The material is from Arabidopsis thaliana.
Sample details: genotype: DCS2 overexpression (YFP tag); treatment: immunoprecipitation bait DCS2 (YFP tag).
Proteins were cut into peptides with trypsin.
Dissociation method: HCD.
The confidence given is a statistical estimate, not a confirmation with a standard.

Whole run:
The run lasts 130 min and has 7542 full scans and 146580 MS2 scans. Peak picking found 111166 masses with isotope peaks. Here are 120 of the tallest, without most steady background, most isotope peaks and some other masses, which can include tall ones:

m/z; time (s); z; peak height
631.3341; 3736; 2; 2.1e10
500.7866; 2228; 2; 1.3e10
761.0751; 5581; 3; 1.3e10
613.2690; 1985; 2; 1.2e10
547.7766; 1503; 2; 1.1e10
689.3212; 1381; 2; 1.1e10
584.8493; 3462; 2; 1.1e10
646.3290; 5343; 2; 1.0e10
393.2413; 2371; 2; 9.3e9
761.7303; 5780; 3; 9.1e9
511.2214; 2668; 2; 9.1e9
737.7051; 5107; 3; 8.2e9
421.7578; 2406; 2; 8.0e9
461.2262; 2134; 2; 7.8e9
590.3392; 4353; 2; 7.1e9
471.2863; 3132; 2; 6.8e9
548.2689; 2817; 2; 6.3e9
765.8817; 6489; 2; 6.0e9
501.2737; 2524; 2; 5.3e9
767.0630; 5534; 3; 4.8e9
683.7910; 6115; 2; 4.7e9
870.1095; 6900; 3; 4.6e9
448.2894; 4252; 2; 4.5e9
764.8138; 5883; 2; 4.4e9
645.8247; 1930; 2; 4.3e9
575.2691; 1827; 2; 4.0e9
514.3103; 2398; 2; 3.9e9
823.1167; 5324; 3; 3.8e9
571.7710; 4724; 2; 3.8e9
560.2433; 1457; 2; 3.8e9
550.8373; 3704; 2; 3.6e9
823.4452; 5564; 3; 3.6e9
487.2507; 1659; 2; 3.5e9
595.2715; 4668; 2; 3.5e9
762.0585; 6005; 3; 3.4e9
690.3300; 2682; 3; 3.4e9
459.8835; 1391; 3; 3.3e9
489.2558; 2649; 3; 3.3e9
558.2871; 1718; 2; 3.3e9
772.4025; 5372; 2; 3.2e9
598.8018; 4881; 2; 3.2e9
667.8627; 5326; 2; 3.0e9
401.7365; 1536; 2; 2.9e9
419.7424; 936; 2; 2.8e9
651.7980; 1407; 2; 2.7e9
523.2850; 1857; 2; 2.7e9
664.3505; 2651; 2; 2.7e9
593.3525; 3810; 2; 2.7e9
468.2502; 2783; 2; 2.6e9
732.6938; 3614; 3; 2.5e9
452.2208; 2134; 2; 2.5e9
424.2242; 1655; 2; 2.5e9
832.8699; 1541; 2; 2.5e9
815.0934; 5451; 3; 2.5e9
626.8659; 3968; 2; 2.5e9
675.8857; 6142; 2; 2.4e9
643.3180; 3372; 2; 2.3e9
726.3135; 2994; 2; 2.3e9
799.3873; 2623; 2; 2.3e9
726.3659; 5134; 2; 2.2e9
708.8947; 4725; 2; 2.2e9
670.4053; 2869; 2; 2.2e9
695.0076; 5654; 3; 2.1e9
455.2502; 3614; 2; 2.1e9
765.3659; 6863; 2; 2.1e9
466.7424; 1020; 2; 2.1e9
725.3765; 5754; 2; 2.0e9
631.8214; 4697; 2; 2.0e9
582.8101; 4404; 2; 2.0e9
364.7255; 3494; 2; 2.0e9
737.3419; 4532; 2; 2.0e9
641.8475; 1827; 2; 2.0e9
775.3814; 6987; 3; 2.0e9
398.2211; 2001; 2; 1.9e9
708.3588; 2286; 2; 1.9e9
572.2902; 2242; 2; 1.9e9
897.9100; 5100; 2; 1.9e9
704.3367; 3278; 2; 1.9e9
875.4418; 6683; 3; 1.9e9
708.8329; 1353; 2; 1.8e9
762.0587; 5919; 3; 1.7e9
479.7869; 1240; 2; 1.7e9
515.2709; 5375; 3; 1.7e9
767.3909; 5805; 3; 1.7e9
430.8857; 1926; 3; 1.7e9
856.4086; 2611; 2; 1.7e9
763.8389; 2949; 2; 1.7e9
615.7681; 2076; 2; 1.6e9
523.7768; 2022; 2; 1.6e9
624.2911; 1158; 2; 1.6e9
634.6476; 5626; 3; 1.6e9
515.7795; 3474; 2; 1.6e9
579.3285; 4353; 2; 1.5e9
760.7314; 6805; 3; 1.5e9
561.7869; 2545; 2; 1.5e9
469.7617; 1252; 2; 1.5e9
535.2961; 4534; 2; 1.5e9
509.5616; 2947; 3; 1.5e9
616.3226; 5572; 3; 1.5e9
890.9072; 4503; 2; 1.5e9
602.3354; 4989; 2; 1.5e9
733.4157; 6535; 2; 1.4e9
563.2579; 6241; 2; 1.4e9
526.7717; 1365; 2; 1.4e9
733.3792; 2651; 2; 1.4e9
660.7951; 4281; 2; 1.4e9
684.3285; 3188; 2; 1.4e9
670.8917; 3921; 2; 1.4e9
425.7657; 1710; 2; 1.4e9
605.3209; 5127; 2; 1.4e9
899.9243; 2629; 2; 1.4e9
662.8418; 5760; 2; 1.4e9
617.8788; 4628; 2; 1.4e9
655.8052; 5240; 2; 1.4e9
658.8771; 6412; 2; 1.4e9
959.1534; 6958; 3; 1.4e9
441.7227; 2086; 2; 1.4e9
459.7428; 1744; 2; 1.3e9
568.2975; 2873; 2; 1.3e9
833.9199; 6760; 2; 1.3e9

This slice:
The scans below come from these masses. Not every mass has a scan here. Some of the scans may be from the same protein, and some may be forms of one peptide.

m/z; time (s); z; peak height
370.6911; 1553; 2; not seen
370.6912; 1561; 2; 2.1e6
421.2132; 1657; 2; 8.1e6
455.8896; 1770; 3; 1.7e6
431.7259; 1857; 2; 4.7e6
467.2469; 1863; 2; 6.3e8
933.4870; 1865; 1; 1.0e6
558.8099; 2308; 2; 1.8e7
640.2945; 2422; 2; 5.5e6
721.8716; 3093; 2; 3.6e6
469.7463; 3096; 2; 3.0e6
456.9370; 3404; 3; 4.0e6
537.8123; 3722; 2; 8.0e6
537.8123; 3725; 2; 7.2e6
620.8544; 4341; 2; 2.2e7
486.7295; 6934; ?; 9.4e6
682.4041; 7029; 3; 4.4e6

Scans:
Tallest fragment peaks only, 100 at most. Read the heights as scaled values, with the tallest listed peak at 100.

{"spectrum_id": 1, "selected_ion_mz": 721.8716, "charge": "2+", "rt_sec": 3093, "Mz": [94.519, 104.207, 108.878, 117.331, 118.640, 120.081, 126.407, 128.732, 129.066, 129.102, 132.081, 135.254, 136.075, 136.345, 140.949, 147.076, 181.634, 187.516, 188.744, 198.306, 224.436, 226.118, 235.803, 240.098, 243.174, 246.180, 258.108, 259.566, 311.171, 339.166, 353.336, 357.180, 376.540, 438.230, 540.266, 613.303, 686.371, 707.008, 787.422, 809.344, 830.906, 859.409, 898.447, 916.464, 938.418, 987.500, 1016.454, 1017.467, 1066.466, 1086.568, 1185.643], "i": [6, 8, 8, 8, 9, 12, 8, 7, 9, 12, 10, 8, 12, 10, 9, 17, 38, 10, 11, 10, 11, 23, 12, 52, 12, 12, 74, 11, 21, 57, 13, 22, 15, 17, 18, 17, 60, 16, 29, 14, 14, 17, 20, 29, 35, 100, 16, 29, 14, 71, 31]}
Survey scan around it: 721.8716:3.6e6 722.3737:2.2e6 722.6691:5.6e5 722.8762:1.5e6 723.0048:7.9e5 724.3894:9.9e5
Peptide call: EQVVAETPVDEVK
Probability correct: 0.99
Lower-ranked matches: none
Protein: Polyprotein of EF-Ts, chloroplastic (PETs, Q9SZD6)
Fragment assignments: 246.180: y2, 686.371: y6, 787.422: y7, 916.464: y8, 987.500: y9, 1086.568: y10, 1185.643: y11, 258.108: b2, 357.180: b3, 129.102: y1-H2O, 898.447: y8-H2O, 240.098: b2-H2O, 339.166: b3-H2O, 438.230: b4-H2O, 540.266: internal-PVDEV

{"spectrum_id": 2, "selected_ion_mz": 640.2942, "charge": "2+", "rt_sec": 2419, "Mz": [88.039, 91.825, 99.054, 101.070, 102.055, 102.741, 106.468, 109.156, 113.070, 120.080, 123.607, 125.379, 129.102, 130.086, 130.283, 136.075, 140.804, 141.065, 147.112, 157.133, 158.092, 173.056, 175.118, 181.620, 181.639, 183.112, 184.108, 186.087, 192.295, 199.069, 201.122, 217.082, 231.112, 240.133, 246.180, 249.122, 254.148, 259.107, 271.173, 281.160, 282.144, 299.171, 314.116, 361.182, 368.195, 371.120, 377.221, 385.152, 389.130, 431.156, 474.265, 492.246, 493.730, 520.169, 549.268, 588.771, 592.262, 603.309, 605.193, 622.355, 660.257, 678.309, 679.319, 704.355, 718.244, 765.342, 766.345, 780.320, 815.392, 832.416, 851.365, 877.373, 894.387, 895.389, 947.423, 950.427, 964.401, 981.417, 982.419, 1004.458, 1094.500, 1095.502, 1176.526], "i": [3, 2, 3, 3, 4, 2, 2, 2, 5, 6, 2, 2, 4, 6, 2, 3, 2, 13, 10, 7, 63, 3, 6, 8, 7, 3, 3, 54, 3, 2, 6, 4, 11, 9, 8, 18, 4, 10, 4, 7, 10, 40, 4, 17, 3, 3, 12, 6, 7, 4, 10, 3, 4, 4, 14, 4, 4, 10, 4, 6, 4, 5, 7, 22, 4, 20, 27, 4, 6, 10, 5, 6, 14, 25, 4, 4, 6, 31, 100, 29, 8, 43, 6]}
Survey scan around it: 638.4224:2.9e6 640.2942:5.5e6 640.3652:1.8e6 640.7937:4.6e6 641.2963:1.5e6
Peptide call: NALSESEGDMVK
Probability correct: 0.99
Lower-ranked matches: none
Protein: Polyprotein of EF-Ts, chloroplastic (PETs, Q9SZD6)
Fragment assignments: 147.112: y1, 246.180: y2, 377.221: y3, 492.246: y4, 549.268: y5, 678.309: y6, 765.342: y7, 894.387: y8, 981.417: y9, 1094.500: y10, 186.087: b2, 299.171: b3, 129.102: y1-H2O, 130.086: y1-NH3, 281.160: b3-H2O, 282.144: b3-NH3, 368.195: b4-H2O, 158.092: a2, 271.173: a3, 389.130: internal-SEGD, 88.039: immonium D, 102.055: immonium E

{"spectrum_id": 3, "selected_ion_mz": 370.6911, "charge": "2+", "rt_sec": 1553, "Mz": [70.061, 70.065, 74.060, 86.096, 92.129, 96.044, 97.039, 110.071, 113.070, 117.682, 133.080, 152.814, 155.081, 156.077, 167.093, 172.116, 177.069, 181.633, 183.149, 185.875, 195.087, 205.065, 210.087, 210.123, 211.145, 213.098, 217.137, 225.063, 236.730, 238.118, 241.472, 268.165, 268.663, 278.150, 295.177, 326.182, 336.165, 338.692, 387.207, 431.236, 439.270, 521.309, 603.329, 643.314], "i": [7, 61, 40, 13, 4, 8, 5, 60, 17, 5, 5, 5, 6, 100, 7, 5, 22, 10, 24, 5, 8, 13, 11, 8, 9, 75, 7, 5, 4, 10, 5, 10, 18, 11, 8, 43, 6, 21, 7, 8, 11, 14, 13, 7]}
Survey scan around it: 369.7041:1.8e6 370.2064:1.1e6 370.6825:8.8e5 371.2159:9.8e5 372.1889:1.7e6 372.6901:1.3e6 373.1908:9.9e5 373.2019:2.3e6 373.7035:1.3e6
Peptide call: M(ox)GPILGH
Probability correct: 0.99
Lower-ranked matches: none
Protein: Large ribosomal subunit protein uL23cz/uL23cy (rpl23-A, P61845)
Fragment assignments: 156.077: y1, 213.098: y2, 326.182: y3, 439.270: y4, 268.663: y5²⁺, 205.065: b2, 195.087: y2-H2O, 238.118: b3-CH4SO, 521.309: b6-CH4SO, 177.069: a2, 338.692: precursor-CH4SO²⁺, 155.081: internal-GP, 183.149: internal-PI-CO, 211.145: internal-PI, 268.165: internal-GPI, 70.065: immonium P, 86.096: immonium L/I, 110.071: immonium H

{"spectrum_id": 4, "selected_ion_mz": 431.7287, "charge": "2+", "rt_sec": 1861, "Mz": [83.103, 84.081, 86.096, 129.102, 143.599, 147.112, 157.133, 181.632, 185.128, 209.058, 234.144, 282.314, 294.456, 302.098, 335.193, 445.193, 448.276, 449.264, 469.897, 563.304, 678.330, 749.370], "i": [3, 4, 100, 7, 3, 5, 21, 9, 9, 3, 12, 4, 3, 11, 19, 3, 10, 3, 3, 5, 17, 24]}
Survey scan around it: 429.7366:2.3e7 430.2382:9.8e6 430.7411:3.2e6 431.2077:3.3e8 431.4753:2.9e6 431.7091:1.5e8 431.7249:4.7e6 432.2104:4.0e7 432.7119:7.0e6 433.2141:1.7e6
Peptide call: IADDITSK
Probability correct: 0.99
Lower-ranked matches: none
Protein: Cytochrome b6 (petB, P56773)
Fragment assignments: 147.112: y1, 234.144: y2, 335.193: y3, 448.276: y4, 563.304: y5, 678.330: y6, 749.370: y7, 185.128: b2, 129.102: y1-H2O, 157.133: a2, 302.098: internal-ADD, 445.193: internal-DDIT, 84.081: immonium K-NH3, 86.096: immonium L/I

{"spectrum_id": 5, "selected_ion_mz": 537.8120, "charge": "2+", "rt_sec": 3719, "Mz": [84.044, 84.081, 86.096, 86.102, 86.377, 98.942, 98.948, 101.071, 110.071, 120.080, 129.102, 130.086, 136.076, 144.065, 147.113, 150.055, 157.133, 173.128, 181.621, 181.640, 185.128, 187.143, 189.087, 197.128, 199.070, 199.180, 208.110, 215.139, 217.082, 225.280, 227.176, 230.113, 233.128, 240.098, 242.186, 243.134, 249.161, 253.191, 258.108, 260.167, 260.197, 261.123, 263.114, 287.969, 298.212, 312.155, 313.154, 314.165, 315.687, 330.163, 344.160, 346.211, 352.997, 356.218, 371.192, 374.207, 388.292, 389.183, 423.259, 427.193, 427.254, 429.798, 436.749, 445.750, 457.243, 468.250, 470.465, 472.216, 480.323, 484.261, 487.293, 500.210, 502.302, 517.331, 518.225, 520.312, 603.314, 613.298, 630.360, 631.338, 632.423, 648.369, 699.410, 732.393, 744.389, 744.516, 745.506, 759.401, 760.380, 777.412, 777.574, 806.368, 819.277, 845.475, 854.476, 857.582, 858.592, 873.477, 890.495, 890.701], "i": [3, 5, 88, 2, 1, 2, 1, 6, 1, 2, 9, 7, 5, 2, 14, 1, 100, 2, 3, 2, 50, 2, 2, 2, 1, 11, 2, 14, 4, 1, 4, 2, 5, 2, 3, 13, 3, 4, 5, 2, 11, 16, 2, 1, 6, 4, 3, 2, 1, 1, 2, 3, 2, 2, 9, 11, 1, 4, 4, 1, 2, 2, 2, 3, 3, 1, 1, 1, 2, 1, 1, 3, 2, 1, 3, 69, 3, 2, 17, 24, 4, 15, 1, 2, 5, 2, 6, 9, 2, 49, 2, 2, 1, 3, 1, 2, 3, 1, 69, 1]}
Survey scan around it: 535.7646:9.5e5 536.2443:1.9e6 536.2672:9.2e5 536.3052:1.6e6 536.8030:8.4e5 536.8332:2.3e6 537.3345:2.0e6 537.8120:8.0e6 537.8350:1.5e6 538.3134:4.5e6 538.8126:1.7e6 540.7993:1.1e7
Peptide call: ALLEQPYIK
Probability correct: 0.99
Lower-ranked matches: none
Protein: Polyprotein of EF-Ts, chloroplastic (PETs, Q9SZD6)
Fragment assignments: 147.113: y1, 260.197: y2, 423.259: y3, 520.312: y4, 648.369: y5, 777.412: y6, 890.495: y7, 445.750: y7²⁺, 185.128: b2, 298.212: b3, 427.254: b4, 129.102: y1-H2O, 130.086: y1-NH3, 242.186: y2-H2O, 502.302: y4-H2O, 631.338: y5-NH3, 759.401: y6-H2O, 760.380: y6-NH3, 873.477: y7-NH3, 436.749: y7-H2O²⁺, 157.133: a2, 199.180: internal-LL-CO, 215.139: internal-LE-CO, 227.176: internal-LL, 230.113: internal-EQ-CO, 233.128: internal-PY-CO, 240.098: internal-EQ-H2O, 243.134: internal-LE, 258.108: internal-EQ, 261.123: internal-PY, 356.218: internal-LLE, 371.192: internal-LEQ, 374.207: internal-PYI, 389.183: internal-QPY, 518.225: internal-EQPY, 84.044: immonium E-H2O, 84.081: immonium K-NH3, 86.096: immonium L/I, 101.071: immonium Q, 136.076: immonium Y

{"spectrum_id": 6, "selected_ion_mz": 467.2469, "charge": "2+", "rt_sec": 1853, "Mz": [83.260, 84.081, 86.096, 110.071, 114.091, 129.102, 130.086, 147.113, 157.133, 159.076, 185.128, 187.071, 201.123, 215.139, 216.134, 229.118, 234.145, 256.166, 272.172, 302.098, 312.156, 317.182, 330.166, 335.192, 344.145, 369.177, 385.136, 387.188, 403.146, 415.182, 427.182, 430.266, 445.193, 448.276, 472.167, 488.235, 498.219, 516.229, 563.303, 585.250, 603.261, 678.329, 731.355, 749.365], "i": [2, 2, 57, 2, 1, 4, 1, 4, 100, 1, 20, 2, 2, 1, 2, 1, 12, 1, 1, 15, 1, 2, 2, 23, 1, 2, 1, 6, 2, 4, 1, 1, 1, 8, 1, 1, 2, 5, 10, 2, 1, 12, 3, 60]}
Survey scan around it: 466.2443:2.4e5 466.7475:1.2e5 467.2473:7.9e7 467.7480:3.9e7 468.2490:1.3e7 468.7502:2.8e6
Relative to scan 4, the neutral mass is about 71.04 Da heavier. Shared peaks include that scan's y1, y2, y3, y4, y5, y6 and y7. Moved by the same mass: scan 4's b2 to 256.166 (b3 here).
Peptide call: AIADDITSK
Probability correct: 0.99
Lower-ranked matches: none
Protein: Cytochrome b6 (petB, P56773)
Fragment assignments: 147.113: y1, 234.145: y2, 335.192: y3, 448.276: y4, 563.303: y5, 678.329: y6, 749.365: y7, 185.128: b2, 256.166: b3, 129.102: y1-H2O, 130.086: y1-NH3, 216.134: y2-H2O, 317.182: y3-H2O, 430.266: y4-H2O, 731.355: y7-H2O, 157.133: a2, 159.076: internal-AD-CO, 187.071: internal-AD, 201.123: internal-DI-CO, 215.139: internal-IT, 229.118: internal-DI, 302.098: internal-ADD, 312.156: internal-DIT-H2O, 330.166: internal-DIT, 344.145: internal-DDI, 415.182: internal-IADD, 445.193: internal-DDIT, 84.081: immonium K-NH3, 86.096: immonium L/I

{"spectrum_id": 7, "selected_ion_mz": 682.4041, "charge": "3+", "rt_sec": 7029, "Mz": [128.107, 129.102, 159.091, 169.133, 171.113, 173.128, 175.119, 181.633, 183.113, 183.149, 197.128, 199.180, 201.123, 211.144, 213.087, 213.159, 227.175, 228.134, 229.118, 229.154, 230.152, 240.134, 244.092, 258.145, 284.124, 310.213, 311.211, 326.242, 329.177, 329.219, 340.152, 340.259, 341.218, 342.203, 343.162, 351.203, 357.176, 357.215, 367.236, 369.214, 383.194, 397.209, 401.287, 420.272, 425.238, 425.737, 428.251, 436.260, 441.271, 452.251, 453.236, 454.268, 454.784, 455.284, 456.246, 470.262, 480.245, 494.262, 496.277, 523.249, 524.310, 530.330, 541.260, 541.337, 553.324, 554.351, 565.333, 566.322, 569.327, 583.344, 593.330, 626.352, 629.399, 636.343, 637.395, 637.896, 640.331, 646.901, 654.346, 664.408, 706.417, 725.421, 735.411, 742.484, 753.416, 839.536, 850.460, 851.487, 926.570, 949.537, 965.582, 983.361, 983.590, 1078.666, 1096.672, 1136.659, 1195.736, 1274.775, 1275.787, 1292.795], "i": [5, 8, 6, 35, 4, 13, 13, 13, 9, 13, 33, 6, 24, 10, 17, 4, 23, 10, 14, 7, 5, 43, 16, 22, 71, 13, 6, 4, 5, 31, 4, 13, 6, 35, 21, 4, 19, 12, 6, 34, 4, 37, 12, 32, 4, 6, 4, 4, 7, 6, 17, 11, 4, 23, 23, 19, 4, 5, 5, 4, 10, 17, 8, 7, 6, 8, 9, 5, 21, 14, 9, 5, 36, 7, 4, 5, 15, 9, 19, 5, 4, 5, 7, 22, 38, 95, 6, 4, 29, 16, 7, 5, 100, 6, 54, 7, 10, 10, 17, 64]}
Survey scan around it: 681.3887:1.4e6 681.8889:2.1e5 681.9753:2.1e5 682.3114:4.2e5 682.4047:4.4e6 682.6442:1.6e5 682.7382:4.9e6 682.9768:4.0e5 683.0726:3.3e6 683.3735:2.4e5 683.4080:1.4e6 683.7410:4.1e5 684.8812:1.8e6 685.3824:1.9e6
Peptide call: VTGVPDAIPVIGSPLVELLR
Probability correct: 0.99
Lower-ranked matches: none
Protein: Cytochrome b6 (petB, P56773)
Fragment assignments: 175.119: y1, 401.287: y3, 530.330: y4, 629.399: y5, 742.484: y6, 839.536: y7, 420.272: y7²⁺, 926.570: y8, 983.590: y9, 1096.672: y10, 1195.736: y11, 1292.795: y12, 646.901: y12²⁺, 201.123: b2, 258.145: b3, 357.215: b4, 454.268: b5, 640.331: b7, 753.416: b8, 850.460: b9, 949.537: b10, 454.784: y8-H2O²⁺, 965.582: y9-H2O, 1078.666: y10-H2O, 1274.775: y12-H2O, 637.896: y12-H2O²⁺, 183.113: b2-H2O, 240.134: b3-H2O, 436.260: b5-H2O, 735.411: b8-H2O, 173.128: a2, 230.152: a3, 329.219: a4, 725.421: a8, 169.133: internal-VP-CO, 171.113: internal-IG, 183.149: internal-IP-CO, 197.128: internal-VP, 199.180: internal-LL-CO, 211.144: internal-IP, 213.087: internal-PD, 213.159: internal-VI, 227.175: internal-LL, 229.118: internal-VE, 284.124: internal-PDA, 310.213: internal-IPV, 342.203: internal-LVE, 367.236: internal-PVIG, 383.194: internal-VPDA, 397.209: internal-PDAI, 455.284: internal-LVEL, 494.262: internal-PDAIP, 593.330: internal-PDAIPV

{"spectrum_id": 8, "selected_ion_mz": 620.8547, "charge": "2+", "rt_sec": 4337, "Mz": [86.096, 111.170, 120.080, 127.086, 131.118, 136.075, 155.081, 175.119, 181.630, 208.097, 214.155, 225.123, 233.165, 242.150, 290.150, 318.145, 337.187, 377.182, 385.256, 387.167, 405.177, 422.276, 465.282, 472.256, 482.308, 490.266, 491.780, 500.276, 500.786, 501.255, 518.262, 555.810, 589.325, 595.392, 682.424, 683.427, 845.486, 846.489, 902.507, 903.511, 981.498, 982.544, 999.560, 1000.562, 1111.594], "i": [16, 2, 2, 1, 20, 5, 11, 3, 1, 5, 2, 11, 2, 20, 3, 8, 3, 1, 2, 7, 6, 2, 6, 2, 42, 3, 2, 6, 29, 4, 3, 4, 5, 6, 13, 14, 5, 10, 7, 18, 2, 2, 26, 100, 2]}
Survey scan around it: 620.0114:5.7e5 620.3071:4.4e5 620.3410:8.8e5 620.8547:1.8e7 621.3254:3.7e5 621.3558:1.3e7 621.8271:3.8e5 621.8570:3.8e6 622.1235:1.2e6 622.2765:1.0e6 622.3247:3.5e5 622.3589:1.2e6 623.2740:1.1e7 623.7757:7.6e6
Peptide call: LQPGYSIPPLR
Probability correct: 0.99
Lower-ranked matches: none
Protein: Large ribosomal subunit protein uL23cz/uL23cy (rpl23-A, P61845)
Fragment assignments: 175.119: y1, 385.256: y3, 482.308: y4, 595.392: y5, 682.424: y6, 845.486: y7, 902.507: y8, 999.560: y9, 242.150: b2, 465.282: y4-NH3, 982.544: y9-NH3, 225.123: b2-NH3, 214.155: a2, 318.145: internal-PGY, 405.177: internal-PGYS, 518.262: internal-PGYSI, 86.096: immonium L/I, 136.075: immonium Y

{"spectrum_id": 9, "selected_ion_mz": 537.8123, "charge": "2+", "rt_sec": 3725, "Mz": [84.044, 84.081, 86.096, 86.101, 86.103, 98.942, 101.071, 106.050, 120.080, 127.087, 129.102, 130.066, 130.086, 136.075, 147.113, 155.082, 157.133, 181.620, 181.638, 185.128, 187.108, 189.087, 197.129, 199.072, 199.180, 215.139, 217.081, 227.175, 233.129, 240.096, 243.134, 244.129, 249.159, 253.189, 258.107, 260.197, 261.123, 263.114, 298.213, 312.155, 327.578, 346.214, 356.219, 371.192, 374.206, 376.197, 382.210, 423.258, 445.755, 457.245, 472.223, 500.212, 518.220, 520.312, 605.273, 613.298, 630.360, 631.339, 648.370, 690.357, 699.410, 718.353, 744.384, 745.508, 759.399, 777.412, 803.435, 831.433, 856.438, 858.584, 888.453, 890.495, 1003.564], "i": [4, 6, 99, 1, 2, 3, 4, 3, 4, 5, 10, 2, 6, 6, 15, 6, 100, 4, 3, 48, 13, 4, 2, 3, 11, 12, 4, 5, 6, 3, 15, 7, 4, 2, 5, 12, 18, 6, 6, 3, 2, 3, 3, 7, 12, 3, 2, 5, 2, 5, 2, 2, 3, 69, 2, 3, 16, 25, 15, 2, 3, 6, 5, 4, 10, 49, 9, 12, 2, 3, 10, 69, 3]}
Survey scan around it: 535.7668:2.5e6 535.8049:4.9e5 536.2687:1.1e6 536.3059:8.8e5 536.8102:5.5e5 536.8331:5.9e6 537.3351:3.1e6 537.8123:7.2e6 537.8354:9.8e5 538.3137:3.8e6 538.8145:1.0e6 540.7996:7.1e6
The same precursor as scan 5 and at about the same time. The peaks in common include that scan's y1, y2, y3, y4, y5, y6, y7 and y7²⁺.
Peptide call: ALLEQPYIK
Probability correct: 0.99
Lower-ranked matches: none
Protein: Polyprotein of EF-Ts, chloroplastic (PETs, Q9SZD6)
Fragment assignments: 147.113: y1, 260.197: y2, 423.258: y3, 520.312: y4, 648.370: y5, 777.412: y6, 890.495: y7, 445.755: y7²⁺, 185.128: b2, 298.213: b3, 129.102: y1-H2O, 130.086: y1-NH3, 631.339: y5-NH3, 759.399: y6-H2O, 157.133: a2, 199.180: internal-LL-CO, 215.139: internal-LE-CO, 227.175: internal-LL, 233.129: internal-PY-CO, 240.096: internal-EQ-H2O, 243.134: internal-LE, 258.107: internal-EQ, 261.123: internal-PY, 356.219: internal-LLE, 371.192: internal-LEQ, 374.206: internal-PYI, 518.220: internal-EQPY, 84.044: immonium E-H2O, 84.081: immonium K-NH3, 86.096: immonium L/I, 101.071: immonium Q, 136.075: immonium Y

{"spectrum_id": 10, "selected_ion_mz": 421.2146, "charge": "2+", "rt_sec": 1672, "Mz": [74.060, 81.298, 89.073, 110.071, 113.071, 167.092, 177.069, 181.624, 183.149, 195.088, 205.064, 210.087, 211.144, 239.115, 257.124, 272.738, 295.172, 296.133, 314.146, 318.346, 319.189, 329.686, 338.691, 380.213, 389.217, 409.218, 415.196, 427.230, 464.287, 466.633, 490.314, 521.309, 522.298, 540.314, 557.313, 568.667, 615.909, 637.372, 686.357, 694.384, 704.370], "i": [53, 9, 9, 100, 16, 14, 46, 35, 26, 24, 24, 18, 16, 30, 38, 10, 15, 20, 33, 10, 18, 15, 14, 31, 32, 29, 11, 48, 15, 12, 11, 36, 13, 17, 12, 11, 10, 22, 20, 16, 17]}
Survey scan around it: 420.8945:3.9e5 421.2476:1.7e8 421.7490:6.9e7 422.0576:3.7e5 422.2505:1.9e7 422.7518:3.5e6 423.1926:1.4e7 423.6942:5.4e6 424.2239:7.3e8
Relative to scan 3, the neutral mass is about 101.05 Da heavier. The peaks in common include that scan's b2. Moved by the same mass, divided by the ion's charge: scan 3's y1 to 257.124 (y2 here), y2 to 314.146 (y3 here), y3 to 427.230 (y4 here), y4 to 540.314 (y5 here), y5²⁺ to 319.189 (y6²⁺ here).
Peptide call: M(ox)GPILGHT
Probability correct: 0.99
Lower-ranked matches: none
Protein: Large ribosomal subunit protein uL23cz/uL23cy (rpl23-A, P61845)
Fragment assignments: 257.124: y2, 314.146: y3, 427.230: y4, 540.314: y5, 637.372: y6, 319.189: y6²⁺, 694.384: y7, 205.064: b2, 239.115: y2-H2O, 296.133: y3-H2O, 409.218: y4-H2O, 338.691: y7-H2O²⁺, 464.287: b5-CH4SO, 521.309: b6-CH4SO, 177.069: a2, 389.217: precursor-CH4SO²⁺, 167.092: internal-GH-CO, 183.149: internal-PI-CO, 195.088: internal-GH, 211.144: internal-PI, 74.060: immonium T, 110.071: immonium H

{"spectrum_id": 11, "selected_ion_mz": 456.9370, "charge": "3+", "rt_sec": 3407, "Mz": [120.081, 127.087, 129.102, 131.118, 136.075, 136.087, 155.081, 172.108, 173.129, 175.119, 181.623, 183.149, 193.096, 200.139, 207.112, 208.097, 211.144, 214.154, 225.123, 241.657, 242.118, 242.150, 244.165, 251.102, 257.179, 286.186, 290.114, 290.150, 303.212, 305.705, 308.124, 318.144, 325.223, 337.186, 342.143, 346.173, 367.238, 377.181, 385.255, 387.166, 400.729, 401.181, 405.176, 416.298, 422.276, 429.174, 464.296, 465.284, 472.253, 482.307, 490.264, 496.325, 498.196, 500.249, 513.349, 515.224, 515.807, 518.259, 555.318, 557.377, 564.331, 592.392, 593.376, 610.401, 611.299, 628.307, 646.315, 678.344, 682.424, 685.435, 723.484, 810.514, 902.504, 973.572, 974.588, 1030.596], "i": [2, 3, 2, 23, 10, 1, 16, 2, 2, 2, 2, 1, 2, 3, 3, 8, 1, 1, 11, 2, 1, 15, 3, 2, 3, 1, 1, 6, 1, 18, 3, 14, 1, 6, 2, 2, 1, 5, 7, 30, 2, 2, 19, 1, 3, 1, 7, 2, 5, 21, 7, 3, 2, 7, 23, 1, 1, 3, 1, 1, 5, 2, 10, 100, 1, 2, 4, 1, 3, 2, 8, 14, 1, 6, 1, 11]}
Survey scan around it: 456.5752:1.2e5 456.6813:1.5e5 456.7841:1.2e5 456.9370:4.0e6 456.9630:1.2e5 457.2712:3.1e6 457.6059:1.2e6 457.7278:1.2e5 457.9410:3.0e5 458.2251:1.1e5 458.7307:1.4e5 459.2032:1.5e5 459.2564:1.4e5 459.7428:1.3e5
Against scan 8, this peptide measures about 128.09 Da heavier. Shared peaks include scan 8's b2. Moved by the same mass: scan 8's y1 to 303.212 (y2 here), y3 to 513.349 (y4 here), y4 to 610.401 (y5 here), y5 to 723.484 (y6 here), y6 to 810.514 (y7 here).
Peptide call: LQPGYSIPPLRK
Probability correct: 0.99
Lower-ranked matches: none
Protein: Large ribosomal subunit protein uL23cz/uL23cy (rpl23-A, P61845)
Fragment assignments: 303.212: y2, 416.298: y3, 513.349: y4, 257.179: y4²⁺, 610.401: y5, 305.705: y5²⁺, 723.484: y6, 810.514: y7, 973.572: y8, 1030.596: y9, 515.807: y9²⁺, 564.331: y10²⁺, 242.150: b2, 646.315: b6, 129.102: y1-H2O, 286.186: y2-NH3, 200.139: y3-NH3²⁺, 496.325: y4-NH3, 593.376: y5-NH3, 555.318: y10-H2O²⁺, 225.123: b2-NH3, 628.307: b6-H2O, 214.154: a2, 127.087: internal-PG-CO, 155.081: internal-PG, 183.149: internal-IP-CO, 211.144: internal-IP, 251.102: internal-YS, 290.114: internal-GYS-H2O, 308.124: internal-GYS, 318.144: internal-PGY, 405.176: internal-PGYS, 464.296: internal-PPLR, 518.259: internal-PGYSI, 136.075: immonium Y

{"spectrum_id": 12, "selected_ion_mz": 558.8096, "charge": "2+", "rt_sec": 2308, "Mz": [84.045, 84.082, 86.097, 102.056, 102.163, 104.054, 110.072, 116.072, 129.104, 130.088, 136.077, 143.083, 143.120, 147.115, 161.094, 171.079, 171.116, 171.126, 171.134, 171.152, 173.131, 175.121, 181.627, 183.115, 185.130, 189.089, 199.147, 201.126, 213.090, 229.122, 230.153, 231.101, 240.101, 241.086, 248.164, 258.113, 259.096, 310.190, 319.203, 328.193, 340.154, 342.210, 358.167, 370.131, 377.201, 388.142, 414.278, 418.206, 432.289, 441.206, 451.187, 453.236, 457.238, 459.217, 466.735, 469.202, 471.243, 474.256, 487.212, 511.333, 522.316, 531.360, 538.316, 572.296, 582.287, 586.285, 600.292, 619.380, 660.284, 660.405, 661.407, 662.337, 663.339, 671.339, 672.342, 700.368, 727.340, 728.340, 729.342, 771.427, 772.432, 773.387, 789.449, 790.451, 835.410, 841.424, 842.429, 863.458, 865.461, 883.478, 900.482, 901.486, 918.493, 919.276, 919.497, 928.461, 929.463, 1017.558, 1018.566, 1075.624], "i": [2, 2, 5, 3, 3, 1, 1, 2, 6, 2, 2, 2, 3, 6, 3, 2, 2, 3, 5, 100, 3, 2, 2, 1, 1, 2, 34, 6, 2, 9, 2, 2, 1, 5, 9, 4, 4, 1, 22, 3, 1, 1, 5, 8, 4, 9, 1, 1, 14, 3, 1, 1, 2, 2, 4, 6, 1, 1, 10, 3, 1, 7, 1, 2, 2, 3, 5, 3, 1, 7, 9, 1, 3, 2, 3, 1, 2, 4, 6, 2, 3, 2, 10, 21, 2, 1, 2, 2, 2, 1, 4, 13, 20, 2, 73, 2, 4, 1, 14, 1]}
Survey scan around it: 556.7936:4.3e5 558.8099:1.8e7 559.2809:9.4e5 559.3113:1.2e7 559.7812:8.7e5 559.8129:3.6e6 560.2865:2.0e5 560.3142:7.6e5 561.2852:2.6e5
Peptide call: VVEEEVIATK
Probability correct: 0.99
Lower-ranked matches: none
Protein: Polyprotein of EF-Ts, chloroplastic (PETs, Q9SZD6)
Fragment assignments: 147.115: y1, 248.164: y2, 319.203: y3, 432.289: y4, 531.360: y5, 660.405: y6, 789.449: y7, 918.493: y8, 1017.558: y9, 199.147: b2, 328.193: b3, 457.238: b4, 586.285: b5, 129.104: y1-H2O, 130.088: y1-NH3, 230.153: y2-H2O, 414.278: y4-H2O, 900.482: y8-H2O, 171.152: a2, 185.130: internal-IA, 201.126: internal-VE-CO, 229.122: internal-VE, 231.101: internal-EE-CO, 241.086: internal-EE-H2O, 259.096: internal-EE, 340.154: internal-VEE-H2O, 342.210: internal-EVI, 358.167: internal-VEE, 370.131: internal-EEE-H2O, 388.142: internal-EEE, 487.212: internal-VEEE, 84.045: immonium E-H2O, 84.082: immonium K-NH3, 86.097: immonium L/I, 102.056: immonium E

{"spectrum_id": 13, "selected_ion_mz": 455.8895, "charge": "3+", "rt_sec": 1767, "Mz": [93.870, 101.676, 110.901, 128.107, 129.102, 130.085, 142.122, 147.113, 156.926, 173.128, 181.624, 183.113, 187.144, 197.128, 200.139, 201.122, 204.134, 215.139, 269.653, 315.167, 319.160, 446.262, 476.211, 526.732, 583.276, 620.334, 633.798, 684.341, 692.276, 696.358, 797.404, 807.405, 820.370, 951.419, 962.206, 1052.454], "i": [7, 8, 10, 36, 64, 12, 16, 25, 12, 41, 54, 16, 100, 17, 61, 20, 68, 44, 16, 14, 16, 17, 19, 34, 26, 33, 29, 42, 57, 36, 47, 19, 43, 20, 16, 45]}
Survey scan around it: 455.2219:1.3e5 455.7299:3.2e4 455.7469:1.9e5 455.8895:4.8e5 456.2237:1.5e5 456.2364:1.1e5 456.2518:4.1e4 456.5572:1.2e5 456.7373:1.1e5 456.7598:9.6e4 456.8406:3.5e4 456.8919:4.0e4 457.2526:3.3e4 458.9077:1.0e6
Peptide call: VTLTMKEEDDGK
Probability correct: 0.99
Lower-ranked matches: none
Protein: Polyprotein of EF-Ts, chloroplastic (PETs, Q9SZD6)
Fragment assignments: 147.113: y1, 204.134: y2, 319.160: y3, 692.276: y6, 820.370: y7, 951.419: y8, 476.211: y8²⁺, 1052.454: y9, 526.732: y9²⁺, 583.276: y10²⁺, 633.798: y11²⁺, 201.122: b2, 129.102: y1-H2O, 130.085: y1-NH3, 183.113: b2-H2O, 173.128: a2, 187.144: internal-TL-CO, 197.128: internal-TL-H2O, 215.139: internal-TL

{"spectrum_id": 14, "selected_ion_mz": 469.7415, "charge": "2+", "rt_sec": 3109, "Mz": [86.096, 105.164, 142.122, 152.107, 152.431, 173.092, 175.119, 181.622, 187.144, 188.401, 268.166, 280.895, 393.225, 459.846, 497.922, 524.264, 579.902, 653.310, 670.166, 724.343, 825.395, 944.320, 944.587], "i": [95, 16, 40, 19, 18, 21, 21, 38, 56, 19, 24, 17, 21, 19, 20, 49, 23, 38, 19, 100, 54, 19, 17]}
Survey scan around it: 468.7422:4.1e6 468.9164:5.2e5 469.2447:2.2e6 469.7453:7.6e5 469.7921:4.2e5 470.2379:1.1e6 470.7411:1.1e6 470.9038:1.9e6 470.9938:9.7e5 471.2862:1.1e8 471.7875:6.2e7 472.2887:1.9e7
Peptide call: LTAEMAFR
Probability correct: 0.99
Lower-ranked matches: none
Protein: 3-ketoacyl-CoA synthase 1 (KCS1, Q9MAM3)
Fragment assignments: 175.119: y1, 393.225: y3, 524.264: y4, 653.310: y5, 724.343: y6, 825.395: y7, 268.166: b3-H2O, 187.144: a2, 173.092: internal-TA, 86.096: immonium L/I

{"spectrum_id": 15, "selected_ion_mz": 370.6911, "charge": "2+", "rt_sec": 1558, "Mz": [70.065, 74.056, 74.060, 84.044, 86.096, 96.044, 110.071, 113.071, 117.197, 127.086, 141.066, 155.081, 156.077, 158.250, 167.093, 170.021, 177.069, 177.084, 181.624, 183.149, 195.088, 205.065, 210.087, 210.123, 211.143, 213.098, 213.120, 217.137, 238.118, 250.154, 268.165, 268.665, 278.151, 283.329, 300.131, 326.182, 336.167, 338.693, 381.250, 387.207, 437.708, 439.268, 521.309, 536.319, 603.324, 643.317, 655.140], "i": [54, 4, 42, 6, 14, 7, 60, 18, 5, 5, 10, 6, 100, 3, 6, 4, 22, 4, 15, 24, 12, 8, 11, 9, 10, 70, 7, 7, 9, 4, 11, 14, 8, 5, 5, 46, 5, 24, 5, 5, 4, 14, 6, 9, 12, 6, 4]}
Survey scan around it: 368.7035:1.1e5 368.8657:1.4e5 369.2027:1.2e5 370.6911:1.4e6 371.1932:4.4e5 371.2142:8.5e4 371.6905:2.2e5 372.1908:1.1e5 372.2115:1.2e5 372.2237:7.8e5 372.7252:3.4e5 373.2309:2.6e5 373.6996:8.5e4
Same precursor as scan 3 and at about the same time. Shared peaks include scan 3's b2, y1, y2, y3, y4 and y5²⁺.
Peptide call: M(ox)GPILGH
Probability correct: 0.99
Lower-ranked matches: none
Protein: Large ribosomal subunit protein uL23cz/uL23cy (rpl23-A, P61845)
Fragment assignments: 156.077: y1, 213.098: y2, 326.182: y3, 439.268: y4, 536.319: y5, 268.665: y5²⁺, 205.065: b2, 195.088: y2-H2O, 141.066: b2-CH4SO, 238.118: b3-CH4SO, 521.309: b6-CH4SO, 177.069: a2, 338.693: precursor-CH4SO²⁺, 127.086: internal-GP-CO, 155.081: internal-GP, 183.149: internal-PI-CO, 211.143: internal-PI, 268.165: internal-GPI, 381.250: internal-GPIL, 70.065: immonium P, 86.096: immonium L/I, 110.071: immonium H

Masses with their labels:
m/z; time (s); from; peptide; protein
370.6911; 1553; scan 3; M(ox)GPILGH; rpl23-A
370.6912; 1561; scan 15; M(ox)GPILGH; rpl23-A
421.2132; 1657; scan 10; M(ox)GPILGHT; rpl23-A
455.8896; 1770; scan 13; VTLTMKEEDDGK; PETs
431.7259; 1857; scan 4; IADDITSK; petB
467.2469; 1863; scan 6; AIADDITSK; petB
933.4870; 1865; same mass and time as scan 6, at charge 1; AIADDITSK; petB
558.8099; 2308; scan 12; VVEEEVIATK; PETs
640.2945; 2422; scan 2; NALSESEGDMVK; PETs
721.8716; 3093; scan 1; EQVVAETPVDEVK; PETs
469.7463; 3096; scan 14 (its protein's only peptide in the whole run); LTAEMAFR; KCS1 (rests on one peptide)
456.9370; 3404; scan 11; LQPGYSIPPLRK; rpl23-A
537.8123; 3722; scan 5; ALLEQPYIK; PETs
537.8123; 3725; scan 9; ALLEQPYIK; PETs
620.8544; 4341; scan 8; LQPGYSIPPLR; rpl23-A
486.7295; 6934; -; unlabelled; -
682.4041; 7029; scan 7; VTGVPDAIPVIGSPLVELLR; petB

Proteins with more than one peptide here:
- Scans 1, 2, 5, 9, 12 and 13: 5 peptides of Polyprotein of EF-Ts, chloroplastic (PETs, Q9SZD6). These scans cover residues 313-324, 407-416, 481-493, 540-551 and 672-680 of its 953 residues.
- Scans 3, 8, 10, 11 and 15: 4 peptides of Large ribosomal subunit protein uL23cz/uL23cy (rpl23-A, P61845). These scans cover residues 62-69 and 79-90 of its 93 residues.
- Scans 4, 6 and 7: 3 peptides of Cytochrome b6 (petB, P56773). These scans cover residues 16-24 and 151-170 of its 215 residues.